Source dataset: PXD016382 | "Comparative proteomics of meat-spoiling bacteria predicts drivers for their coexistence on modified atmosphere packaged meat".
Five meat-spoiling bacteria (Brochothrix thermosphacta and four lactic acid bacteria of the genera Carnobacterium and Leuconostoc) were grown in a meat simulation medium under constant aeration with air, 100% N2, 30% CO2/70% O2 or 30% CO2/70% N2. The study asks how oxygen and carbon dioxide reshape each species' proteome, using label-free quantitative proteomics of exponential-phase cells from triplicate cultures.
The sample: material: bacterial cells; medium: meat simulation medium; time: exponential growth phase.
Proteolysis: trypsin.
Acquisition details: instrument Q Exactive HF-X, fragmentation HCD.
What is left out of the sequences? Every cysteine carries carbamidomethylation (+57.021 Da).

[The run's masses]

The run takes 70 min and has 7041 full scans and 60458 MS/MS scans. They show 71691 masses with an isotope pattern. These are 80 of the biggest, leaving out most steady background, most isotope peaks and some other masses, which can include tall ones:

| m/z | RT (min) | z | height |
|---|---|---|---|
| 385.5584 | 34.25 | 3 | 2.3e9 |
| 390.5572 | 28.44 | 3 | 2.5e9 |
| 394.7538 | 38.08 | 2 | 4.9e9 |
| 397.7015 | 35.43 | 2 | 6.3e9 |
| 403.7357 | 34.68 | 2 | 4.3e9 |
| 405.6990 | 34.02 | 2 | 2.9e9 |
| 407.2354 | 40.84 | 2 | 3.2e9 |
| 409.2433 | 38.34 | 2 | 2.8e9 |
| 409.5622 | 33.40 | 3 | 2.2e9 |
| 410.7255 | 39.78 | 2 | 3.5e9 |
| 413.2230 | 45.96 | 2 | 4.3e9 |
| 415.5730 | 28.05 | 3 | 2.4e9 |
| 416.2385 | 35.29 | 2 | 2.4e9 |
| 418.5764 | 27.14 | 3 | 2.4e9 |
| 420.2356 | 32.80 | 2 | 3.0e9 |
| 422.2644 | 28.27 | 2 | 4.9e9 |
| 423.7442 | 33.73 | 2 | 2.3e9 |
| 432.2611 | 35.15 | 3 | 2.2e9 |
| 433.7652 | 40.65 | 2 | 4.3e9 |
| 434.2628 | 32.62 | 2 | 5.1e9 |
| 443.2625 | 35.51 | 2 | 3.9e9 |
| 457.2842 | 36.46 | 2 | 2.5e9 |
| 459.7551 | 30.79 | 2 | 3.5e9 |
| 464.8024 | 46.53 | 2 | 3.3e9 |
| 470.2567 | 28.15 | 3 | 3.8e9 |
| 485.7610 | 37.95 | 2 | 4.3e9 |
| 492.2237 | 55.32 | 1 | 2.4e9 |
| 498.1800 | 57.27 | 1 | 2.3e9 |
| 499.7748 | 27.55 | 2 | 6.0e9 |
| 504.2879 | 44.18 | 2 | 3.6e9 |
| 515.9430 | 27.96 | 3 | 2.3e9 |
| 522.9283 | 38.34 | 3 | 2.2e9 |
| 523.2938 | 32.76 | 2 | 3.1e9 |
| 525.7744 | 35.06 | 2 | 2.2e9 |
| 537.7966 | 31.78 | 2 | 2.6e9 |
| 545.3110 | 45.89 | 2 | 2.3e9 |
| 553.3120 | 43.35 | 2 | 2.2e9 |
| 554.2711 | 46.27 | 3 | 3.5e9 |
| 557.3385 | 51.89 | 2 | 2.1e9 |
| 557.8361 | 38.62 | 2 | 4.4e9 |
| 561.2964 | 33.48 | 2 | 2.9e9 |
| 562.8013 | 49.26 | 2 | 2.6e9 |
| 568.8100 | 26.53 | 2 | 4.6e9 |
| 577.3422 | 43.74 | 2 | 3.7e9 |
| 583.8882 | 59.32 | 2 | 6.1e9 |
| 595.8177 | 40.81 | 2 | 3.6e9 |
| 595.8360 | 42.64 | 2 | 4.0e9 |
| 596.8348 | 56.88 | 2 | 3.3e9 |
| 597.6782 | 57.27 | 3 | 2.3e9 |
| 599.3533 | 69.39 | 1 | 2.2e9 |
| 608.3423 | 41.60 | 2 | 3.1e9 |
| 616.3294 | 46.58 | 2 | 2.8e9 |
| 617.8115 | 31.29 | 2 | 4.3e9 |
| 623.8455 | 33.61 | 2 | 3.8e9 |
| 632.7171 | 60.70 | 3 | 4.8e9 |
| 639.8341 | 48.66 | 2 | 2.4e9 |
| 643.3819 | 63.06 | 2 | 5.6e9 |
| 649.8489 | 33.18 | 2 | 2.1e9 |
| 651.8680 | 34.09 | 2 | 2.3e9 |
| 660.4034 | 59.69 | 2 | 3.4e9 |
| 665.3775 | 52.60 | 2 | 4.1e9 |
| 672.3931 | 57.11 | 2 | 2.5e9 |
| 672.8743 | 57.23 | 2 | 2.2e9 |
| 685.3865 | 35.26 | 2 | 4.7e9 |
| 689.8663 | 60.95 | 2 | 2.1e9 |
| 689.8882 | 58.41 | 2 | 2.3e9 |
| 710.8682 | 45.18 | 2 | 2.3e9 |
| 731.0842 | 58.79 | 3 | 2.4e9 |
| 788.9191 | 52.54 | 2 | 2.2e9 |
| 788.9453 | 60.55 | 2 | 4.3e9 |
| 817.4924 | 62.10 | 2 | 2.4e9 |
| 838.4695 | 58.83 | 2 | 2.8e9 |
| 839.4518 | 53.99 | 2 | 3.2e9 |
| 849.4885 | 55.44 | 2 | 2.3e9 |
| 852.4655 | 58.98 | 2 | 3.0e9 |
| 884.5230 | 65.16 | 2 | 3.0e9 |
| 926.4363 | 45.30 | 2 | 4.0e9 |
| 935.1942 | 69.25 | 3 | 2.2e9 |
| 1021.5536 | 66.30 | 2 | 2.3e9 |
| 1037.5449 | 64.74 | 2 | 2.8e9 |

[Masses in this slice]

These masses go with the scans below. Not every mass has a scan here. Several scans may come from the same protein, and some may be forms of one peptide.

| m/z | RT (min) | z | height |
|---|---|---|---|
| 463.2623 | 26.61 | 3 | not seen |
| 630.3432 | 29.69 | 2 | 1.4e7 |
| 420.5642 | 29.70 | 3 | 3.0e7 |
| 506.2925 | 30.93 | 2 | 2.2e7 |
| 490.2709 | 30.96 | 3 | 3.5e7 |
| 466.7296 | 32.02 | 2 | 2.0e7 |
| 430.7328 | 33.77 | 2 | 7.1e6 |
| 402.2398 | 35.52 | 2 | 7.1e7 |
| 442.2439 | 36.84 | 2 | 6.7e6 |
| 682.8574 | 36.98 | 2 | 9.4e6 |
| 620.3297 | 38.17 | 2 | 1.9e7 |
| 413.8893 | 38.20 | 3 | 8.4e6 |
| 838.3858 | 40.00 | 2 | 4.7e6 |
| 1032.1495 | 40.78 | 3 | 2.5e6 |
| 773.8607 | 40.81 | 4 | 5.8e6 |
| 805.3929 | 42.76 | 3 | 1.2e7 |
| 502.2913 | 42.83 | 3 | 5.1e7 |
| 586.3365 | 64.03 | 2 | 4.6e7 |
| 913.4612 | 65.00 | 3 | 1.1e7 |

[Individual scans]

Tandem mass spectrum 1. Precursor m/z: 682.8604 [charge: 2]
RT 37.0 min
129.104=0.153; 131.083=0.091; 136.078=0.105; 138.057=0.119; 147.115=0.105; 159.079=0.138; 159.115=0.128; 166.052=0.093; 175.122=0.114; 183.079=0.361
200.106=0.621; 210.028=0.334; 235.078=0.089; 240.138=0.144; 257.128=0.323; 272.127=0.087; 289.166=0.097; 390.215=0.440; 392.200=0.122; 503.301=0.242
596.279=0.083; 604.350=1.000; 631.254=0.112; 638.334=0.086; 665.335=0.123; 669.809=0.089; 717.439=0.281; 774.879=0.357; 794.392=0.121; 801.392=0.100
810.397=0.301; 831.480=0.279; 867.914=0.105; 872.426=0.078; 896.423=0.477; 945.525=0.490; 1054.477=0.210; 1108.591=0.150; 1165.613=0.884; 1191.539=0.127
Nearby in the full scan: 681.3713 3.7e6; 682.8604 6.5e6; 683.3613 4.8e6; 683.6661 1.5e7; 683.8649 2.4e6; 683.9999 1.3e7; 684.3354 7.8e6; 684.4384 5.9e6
Peaks accounted for: Y immonium 136.078, y1 175.122, b2-NH3 183.079, b2 200.106, b3 257.128, y2 289.166, y3 390.215, y4 503.301, y5 604.350, b6-NH3 631.254, y11-H2O++ 638.334, y6 717.439, y7 831.480, y8 945.525, y9 1108.591, y10 1165.613
Plausible peptides:
1. AQGYNNITITNR	firm, 99%

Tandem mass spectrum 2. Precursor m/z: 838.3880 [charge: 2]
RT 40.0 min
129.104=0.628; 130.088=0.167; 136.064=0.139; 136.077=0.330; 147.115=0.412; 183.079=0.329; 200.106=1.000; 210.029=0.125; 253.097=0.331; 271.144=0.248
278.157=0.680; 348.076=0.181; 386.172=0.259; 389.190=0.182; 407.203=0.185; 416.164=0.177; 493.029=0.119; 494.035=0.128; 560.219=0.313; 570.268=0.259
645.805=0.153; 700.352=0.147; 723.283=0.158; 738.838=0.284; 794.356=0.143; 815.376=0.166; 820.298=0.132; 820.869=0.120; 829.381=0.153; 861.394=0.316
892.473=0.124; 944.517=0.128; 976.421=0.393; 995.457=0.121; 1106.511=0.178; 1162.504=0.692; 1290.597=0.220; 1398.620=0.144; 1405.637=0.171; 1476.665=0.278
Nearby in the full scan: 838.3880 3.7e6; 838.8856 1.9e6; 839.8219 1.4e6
Peaks accounted for: y1-H2O 129.104, y1-NH3 130.088, Y immonium 136.077, y1 147.115, b2-NH3 183.079, b2 200.106, b3 271.144, y2 278.157, b4 386.172, y3-H2O 389.190, y3 407.203, y4 570.268, y9++ 645.805, b6 700.352, y11++ 738.838, y12-NH3++ 794.356, b7 815.376, precursor-H2O++ 829.381, y6 861.394, y7 976.421, b9 1106.511, y8 1162.504, y9 1290.597, b11 1398.620, y10 1405.637, y11 1476.665
Plausible peptides:
1. AQADKWDYQYEMK	firm, 99%

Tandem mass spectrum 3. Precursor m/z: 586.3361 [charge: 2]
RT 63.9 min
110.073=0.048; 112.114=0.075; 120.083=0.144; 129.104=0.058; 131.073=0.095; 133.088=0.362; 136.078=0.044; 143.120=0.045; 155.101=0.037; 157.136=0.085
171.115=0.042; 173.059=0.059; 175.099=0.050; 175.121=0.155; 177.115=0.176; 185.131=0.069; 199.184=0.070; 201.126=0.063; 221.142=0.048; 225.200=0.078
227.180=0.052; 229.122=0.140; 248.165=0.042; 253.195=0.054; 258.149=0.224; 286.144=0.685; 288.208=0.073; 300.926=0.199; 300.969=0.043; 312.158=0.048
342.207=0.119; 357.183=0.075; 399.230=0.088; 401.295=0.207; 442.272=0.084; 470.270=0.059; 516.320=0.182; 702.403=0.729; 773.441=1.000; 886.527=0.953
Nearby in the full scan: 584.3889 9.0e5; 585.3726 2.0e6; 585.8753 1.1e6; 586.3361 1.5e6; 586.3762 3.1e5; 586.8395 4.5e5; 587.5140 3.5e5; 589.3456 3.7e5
Peaks accounted for: internal GI-CO 143.120, internal LA-CO 157.136, internal GI 171.115, b2 173.059, y1 175.121, internal LA 185.131, internal IL-CO 199.184, internal DL-CO 201.126, internal IL 227.180, internal DL 229.122, a3 258.149, b3 286.144, y2 288.208, internal DLL 342.207, b4 399.230, y3 401.295, a5 442.272, b5 470.270, y4 516.320, y5 702.403, y6 773.441, y7 886.527
Plausible peptides:
1. DGILAWDLLR	firm, 99%

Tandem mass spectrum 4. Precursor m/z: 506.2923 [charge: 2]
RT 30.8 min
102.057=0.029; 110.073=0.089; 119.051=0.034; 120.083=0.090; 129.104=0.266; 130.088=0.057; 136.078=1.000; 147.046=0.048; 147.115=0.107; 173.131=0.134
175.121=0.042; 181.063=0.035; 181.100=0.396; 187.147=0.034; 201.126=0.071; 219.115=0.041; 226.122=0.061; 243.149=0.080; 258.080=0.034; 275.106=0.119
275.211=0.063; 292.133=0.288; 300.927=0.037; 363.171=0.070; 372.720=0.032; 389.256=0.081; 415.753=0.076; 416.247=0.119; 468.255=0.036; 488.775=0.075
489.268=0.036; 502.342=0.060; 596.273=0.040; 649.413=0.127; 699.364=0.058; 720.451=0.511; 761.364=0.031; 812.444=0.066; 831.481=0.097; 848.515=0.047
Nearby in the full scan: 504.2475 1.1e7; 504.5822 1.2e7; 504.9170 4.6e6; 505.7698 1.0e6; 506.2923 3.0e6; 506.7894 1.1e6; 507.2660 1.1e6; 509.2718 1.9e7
Peaks accounted for: F immonium 120.083, y1-H2O 129.104, y1-NH3 130.088, Y immonium 136.078, y1 147.115, internal AF 219.115, internal NK 243.149, b2-NH3 275.106, y2 275.211, b2 292.133, b3 363.171, y3 389.256, y7-NH3++ 416.247, y4 502.342, y5 649.413, y6 720.451, y7-NH3 831.481, y7 848.515
Plausible peptides:
1. YQAFLNKK	firm, 99%

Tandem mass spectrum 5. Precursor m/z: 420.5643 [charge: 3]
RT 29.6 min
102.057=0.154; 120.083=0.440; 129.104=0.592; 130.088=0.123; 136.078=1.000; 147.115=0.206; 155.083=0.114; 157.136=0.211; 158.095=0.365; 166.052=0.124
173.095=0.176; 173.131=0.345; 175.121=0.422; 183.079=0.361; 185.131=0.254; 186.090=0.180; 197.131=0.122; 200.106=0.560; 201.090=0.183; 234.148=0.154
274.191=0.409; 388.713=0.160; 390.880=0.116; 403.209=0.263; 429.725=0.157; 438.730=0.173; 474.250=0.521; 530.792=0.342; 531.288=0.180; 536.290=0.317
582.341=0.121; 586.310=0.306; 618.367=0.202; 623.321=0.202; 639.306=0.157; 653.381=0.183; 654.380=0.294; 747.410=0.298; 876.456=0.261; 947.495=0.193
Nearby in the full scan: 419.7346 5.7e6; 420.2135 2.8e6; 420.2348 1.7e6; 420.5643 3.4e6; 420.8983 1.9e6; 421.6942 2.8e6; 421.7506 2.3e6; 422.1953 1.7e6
Peaks accounted for: E immonium 102.057, y1-H2O 129.104, y1-NH3 130.088, y1 147.115, b2-NH3 183.079, b2 200.106, y7-H2O++ 429.725, y7++ 438.730, y8++ 474.250, y9++ 530.792, y10-NH3++ 586.310, y5 618.367, y6 747.410, y7 876.456, y8 947.495
Plausible peptides:
1. AQIAEESDRLK	firm, 99%

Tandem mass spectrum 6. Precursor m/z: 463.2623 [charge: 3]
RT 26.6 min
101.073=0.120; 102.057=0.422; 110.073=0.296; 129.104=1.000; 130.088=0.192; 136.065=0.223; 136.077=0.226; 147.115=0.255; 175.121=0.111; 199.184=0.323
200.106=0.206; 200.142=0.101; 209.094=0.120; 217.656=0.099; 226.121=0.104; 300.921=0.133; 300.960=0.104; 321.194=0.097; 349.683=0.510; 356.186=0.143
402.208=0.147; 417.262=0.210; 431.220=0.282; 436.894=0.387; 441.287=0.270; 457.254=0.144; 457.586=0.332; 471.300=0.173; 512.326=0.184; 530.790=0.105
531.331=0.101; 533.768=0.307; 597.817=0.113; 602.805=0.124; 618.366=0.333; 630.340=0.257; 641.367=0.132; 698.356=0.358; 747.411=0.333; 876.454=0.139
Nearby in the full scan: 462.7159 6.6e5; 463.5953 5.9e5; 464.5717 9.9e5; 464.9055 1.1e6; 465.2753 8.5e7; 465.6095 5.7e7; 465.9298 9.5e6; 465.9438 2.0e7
Against scan 5, this peptide measures about 128.09 Da heavier. The peaks in common include scan 5's y1, y5, y6, y7 and y9++.
Peaks accounted for: Q immonium 101.073, E immonium 102.057, y1-H2O 129.104, y1-NH3 130.088, y1 147.115, b2 200.142, b6++ 321.194, b4 441.287, precursor-H2O+++ 457.254, precursor-NH3+++ 457.586, b5 512.326, y9++ 530.790, y4 531.331, y5 618.366, y11++ 630.340, b6 641.367, y6 747.411, y7 876.454
Plausible peptides:
1. KAQIAEESDRLK	firm, 99%

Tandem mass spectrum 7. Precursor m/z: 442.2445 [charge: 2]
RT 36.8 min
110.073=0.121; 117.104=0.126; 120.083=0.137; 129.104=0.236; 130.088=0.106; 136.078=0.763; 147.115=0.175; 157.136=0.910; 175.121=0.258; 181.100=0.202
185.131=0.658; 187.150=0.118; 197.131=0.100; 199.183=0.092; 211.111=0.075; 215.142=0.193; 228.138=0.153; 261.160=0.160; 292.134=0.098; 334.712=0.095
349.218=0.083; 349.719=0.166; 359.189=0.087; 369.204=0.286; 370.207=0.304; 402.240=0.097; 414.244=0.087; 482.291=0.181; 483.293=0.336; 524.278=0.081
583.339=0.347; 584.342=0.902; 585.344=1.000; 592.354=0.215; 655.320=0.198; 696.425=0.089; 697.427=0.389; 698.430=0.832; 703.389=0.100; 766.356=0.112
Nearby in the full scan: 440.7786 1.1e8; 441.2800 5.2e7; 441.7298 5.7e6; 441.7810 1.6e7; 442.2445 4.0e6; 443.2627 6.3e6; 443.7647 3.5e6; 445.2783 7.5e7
Relative to scan 4, the neutral mass is about 128.10 Da lighter. Recurring here: that scan's b2 and y1. Shifted by that mass: that scan's y3 to 261.160 (y2 here), y6 to 592.354 (y5 here).
Peaks accounted for: F immonium 120.083, y1-NH3 130.088, Y immonium 136.078, y1 147.115, y2 261.160, b2 292.134, y5 592.354, y6-NH3 703.389
Plausible peptides:
1. YQAFLNK	good, 95%

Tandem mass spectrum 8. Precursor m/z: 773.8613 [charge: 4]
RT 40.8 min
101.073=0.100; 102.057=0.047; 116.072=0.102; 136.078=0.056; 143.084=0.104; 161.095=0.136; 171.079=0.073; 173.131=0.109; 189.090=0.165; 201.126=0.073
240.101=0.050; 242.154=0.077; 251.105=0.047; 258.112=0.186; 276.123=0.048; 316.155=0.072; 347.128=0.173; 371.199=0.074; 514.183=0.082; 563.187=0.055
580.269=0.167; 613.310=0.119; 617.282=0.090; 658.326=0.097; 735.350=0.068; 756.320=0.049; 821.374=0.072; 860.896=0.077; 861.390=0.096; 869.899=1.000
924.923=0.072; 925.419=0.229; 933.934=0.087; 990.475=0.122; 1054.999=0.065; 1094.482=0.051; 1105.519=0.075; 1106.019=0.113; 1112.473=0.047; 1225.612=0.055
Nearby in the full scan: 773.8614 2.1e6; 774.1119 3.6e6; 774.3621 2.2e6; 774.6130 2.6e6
Peaks accounted for: Q immonium 101.073, E immonium 102.057, y2-NH3++ 116.072, Y immonium 136.078, a2 161.095, b2-H2O 171.079, internal SI-CO 173.131, b2 189.090, internal SI 201.126, internal IQ 242.154, internal YS 251.105, b3-H2O 258.112, b3 276.123, internal SID 316.155, b4-H2O 371.199, internal PGDED 514.183, y15+++ 580.269, y10++ 613.310, y12++ 735.350, y14++ 821.374, y15-H2O++ 860.896, y15-NH3++ 861.390, y15++ 869.899, y16-H2O++ 924.923, y16-NH3++ 925.419, y16++ 933.934, y17++ 990.475, y18++ 1054.999, b10-H2O 1094.482, y19++ 1105.519, y19++ isotope 1106.019, y10 1225.612
Plausible peptides:
1. STSIDYSQTEIQPGDEDHRGFSYETTK via the M+1 peak	good, 90%

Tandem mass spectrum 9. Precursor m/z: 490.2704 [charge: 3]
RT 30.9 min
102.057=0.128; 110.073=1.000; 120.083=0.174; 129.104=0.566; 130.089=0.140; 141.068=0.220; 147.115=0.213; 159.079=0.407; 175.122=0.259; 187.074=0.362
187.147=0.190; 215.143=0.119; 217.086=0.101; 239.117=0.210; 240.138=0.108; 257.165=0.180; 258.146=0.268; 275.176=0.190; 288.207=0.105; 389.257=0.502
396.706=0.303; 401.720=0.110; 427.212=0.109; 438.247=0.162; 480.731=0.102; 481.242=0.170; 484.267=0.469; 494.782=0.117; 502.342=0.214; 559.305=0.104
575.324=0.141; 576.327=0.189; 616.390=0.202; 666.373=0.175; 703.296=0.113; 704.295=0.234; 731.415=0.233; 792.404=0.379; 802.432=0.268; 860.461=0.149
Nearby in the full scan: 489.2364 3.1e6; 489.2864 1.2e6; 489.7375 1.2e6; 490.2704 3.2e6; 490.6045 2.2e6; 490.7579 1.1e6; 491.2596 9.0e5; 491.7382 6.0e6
Peaks accounted for: E immonium 102.057, H immonium 110.073, y1 175.122, internal TI-CO 187.147, internal TI 215.143, b2 239.117, internal EK-H2O 240.138, internal EK 258.146, y2 288.207, y3 389.257, b7++ 427.212, precursor-H2O+++ 484.267, y8++ 494.782, y4 502.342, y9++ 559.305, y5 616.390, y11++ 666.373, y6 731.415, y7 860.461
Plausible peptides:
1. HTIEKEDNITLR	firm, 99%

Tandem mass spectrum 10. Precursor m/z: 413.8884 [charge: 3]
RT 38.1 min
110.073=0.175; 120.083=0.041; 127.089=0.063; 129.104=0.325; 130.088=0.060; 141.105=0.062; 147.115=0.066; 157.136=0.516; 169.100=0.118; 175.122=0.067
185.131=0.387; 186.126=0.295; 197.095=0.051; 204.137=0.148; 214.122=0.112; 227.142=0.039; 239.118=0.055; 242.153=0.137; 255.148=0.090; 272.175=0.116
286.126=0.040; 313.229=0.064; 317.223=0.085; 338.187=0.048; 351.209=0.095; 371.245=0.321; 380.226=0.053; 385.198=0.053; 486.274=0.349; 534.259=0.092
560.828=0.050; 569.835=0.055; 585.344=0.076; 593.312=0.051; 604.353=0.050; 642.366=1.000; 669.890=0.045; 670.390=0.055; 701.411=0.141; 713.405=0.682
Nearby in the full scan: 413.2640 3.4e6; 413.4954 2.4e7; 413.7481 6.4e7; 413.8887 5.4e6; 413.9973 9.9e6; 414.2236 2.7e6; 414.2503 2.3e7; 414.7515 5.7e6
Peaks accounted for: H immonium 110.073, y1 175.122, y4 534.259, b6 593.312
Plausible peptides:
1. GHDIGLITEER	good, 90%

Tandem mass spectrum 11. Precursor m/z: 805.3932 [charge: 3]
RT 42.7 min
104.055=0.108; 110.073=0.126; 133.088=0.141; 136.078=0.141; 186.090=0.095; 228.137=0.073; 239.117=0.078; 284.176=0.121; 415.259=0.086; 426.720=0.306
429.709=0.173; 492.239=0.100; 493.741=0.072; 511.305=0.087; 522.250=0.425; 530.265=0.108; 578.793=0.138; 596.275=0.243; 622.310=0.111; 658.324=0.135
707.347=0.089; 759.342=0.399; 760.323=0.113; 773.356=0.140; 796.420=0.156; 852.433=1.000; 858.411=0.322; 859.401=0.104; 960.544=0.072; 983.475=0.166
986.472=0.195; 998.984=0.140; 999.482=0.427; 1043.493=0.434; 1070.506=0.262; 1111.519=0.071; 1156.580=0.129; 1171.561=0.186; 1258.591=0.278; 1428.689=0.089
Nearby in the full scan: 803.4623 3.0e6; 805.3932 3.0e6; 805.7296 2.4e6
Peaks accounted for: M immonium 104.055, H immonium 110.073, Y immonium 136.078, internal QG 186.090, internal VQ 228.137, b2 239.117, y2 284.176, y7++ 426.720, b7++ 429.709, y8++ 492.239, b8++ 493.741, y4 511.305, b9++ 522.250, b10++ 578.793, b5 596.275, b11++ 622.310, b13-H2O++ 707.347, b6 759.342, b14-NH3++ 773.356, y7 852.433, b7 858.411, y8 983.475, b8 986.472, b9 1043.493, y9 1070.506, b10 1156.580, y10 1171.561, y11 1258.591, y13 1428.689
Plausible peptides:
1. HTEEVYVQGLSTSMPEDVQHK	firm, 99%

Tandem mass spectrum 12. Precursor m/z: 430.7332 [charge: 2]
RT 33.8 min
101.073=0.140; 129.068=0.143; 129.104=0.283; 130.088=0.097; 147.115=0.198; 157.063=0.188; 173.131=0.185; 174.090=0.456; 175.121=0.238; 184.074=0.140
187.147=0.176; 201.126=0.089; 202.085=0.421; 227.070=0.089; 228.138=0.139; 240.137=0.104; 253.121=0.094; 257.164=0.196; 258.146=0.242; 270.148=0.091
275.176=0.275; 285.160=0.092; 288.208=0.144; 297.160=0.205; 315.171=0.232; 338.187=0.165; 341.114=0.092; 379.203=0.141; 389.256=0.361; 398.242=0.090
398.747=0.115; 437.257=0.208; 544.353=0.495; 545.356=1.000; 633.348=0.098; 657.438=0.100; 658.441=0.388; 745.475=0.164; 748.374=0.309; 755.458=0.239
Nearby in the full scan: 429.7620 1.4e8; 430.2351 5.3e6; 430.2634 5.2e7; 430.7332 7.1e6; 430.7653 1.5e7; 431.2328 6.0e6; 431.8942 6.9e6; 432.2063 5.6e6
Against scan 9, the neutral mass is about 608.34 Da lighter. Shared peaks include that scan's y1, y2 and y3.
Peaks accounted for: y1 175.121, b2-H2O 227.070, y2 288.208, b3-H2O 341.114, y3 389.256
Plausible peptides:
1. EDNITLR	good, 90%

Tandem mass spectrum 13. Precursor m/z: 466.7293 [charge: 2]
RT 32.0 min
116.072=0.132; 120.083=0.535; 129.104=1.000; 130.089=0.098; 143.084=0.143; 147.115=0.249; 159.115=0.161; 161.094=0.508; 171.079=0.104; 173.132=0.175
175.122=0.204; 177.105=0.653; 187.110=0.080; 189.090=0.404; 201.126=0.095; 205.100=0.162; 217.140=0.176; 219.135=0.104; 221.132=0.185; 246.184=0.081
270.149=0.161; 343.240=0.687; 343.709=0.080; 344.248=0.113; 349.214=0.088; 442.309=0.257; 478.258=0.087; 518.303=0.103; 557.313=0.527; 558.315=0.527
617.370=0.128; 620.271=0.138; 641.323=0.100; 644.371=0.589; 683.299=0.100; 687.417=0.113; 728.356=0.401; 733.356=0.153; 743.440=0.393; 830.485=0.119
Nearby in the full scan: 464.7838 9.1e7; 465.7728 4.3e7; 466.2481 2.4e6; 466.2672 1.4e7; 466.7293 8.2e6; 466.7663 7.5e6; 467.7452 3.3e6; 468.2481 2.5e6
Peaks accounted for: F immonium 120.083, y1-H2O 129.104, y1-NH3 130.089, y1 147.115, a2 177.105, b2 205.100, y3 349.214, y4 478.258, y5 641.323, y6 728.356
Plausible peptides:
1. GFSYETTK	firm, 99%

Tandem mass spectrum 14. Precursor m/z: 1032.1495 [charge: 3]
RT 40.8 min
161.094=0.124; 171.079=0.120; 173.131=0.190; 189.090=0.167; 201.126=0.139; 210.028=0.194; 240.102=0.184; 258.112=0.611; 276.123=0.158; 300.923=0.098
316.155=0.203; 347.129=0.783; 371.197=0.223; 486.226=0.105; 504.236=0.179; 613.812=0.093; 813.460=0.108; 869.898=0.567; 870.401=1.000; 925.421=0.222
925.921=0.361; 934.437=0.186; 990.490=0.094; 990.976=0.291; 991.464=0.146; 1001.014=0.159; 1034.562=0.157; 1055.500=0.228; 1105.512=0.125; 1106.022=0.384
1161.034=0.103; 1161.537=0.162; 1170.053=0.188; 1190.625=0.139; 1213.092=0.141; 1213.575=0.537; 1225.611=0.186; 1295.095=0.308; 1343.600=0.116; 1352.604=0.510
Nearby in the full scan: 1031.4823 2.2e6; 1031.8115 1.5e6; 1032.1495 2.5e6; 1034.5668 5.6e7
Peaks accounted for: a2 161.094, b2-H2O 171.079, b2 189.090, b3-H2O 258.112, b3 276.123, internal SID 316.155, b4-H2O 371.197, b5-H2O 486.226, b5 504.236, y15++ 869.898, y15++ isotope 870.401, y16-H2O++ 925.421, y16-H2O++ isotope 925.921, y20-H2O++ 1161.034, y20-NH3++ 1161.537, y10 1225.611, y22++ 1295.095, y23-H2O++ 1343.600, y23++ 1352.604
Plausible peptides:
1. STSIDYSQTEIQ(+0.98)PGDEDHRGFSYETTK via the M+2 peak	tentative, 45%
2. STSIDYSQ(+0.98)TEIQPGDEDHRGFSYETTK via the M+2 peak	speculative, 15%

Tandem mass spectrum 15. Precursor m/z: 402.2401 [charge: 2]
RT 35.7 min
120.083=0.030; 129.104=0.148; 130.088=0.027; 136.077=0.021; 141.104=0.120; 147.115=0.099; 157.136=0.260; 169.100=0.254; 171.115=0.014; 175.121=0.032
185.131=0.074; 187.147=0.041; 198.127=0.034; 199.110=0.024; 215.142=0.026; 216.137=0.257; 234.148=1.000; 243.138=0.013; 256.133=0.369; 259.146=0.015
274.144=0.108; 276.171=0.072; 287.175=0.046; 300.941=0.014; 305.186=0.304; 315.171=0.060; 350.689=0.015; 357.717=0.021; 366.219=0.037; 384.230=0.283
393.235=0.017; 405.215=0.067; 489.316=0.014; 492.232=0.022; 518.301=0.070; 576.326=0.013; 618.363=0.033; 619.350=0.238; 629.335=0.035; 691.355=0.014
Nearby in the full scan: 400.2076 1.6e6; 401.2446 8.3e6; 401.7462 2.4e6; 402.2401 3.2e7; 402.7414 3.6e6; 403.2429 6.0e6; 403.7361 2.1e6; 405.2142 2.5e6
Peaks accounted for: a2 157.136, y1 175.121, b2 185.131, y2-NH3 259.146, y2 276.171, y6-H2O++ 357.717, precursor-H2O++ 393.235, y3 405.215, y4 518.301, y5 619.350
Plausible peptides:
1. ALTLETR	firm, 98%

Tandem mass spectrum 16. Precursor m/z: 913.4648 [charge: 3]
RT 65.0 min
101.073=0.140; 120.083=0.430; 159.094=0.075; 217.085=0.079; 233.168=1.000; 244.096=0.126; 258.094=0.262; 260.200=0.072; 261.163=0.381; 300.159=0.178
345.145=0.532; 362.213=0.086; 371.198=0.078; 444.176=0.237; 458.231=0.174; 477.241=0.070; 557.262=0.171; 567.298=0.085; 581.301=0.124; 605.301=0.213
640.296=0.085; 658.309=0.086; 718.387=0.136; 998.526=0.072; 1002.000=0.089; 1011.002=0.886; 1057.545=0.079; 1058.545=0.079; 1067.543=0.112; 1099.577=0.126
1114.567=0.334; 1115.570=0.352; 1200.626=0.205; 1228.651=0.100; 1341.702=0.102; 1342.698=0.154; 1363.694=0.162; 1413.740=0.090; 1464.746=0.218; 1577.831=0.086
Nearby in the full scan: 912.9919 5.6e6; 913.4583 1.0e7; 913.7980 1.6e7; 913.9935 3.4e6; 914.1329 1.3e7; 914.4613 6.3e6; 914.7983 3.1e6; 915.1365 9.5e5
Peaks accounted for: Q immonium 101.073, F immonium 120.083, W immonium 159.094, internal TD 217.085, a2 233.168, internal DQ 244.096, internal PC 258.094, y2 260.200, b2 261.163, internal TDQ 345.145, b3 362.213, internal PCW 444.176, internal ITDQ 458.231, b4 477.241, internal IPCW 557.262, b5 605.301, internal PCWLT 658.309, b6 718.387, y8 998.526, y16-H2O++ 1002.000, y16++ 1011.002, y17-H2O++ 1058.545, y17++ 1067.543, y9 1099.577, y10 1200.626, y11 1363.694, y12 1464.746, y13 1577.831
Plausible peptides:
1. FITDQIPCWLTYTTEETHEIIK	firm, 99%
Further peaks fit a co-eluting peptide: LGELANLGYDVLYAASR (2+, m/z 912.99): b3 300.159, y5 567.298, y9 1057.545, y10 1114.567, y12 1341.702

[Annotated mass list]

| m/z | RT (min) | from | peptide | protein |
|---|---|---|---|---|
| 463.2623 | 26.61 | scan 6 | KAQIAEESDRLK | trmF |
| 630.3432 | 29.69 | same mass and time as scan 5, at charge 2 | AQIAEESDRLK | trmF |
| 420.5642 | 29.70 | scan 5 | AQIAEESDRLK | trmF |
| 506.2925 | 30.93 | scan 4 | YQAFLNKK | trmF |
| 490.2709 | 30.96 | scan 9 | HTIEKEDNITLR | trmF |
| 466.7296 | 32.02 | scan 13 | GFSYETTK | trmF |
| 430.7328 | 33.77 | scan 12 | EDNITLR | trmF |
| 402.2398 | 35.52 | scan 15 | ALTLETR | aroE |
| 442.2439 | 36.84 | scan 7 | YQAFLNK | trmF |
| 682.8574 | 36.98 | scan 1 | AQGYNNITITNR | aroE |
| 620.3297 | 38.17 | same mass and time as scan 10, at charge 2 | GHDIGLITEER | trmF |
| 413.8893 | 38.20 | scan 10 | GHDIGLITEER | trmF |
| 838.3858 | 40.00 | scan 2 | AQADKWDYQYEMK | trmF |
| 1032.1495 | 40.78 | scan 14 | STSIDYSQTEIQ(+0.98)PGDEDHRGFSYETTK via the M+2 peak (only a guess) | trmF, if the peptide is right |
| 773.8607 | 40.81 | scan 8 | STSIDYSQTEIQPGDEDHRGFSYETTK via the M+1 peak | trmF |
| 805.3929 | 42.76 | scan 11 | HTEEVYVQGLSTSMPEDVQHK | trmF |
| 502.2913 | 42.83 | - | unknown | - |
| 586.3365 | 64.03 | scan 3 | DGILAWDLLR | trmF |
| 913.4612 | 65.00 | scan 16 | FITDQIPCWLTYTTEETHEIIK | trmF |

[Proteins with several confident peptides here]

- Scans 1 and 15: 2 peptides of Shikimate dehydrogenase (NADP(+)) (aroE, A0A1D2LAQ0). These scans cover residues 116-122 and 141-152 of its 273 residues.
- Scans 2, 3, 4, 5, 6, 7, 8, 9, 10, 11, 12, 13 and 16: 13 peptides of tRNA uridine 5-carboxymethylaminomethyl modification enzyme MnmG (trmF, A0A1D2KGJ1). These scans cover residues 99-123, 209-257, 304-324, 453-482 and 506-515 of its 631 residues. Scan 14 may belong here too.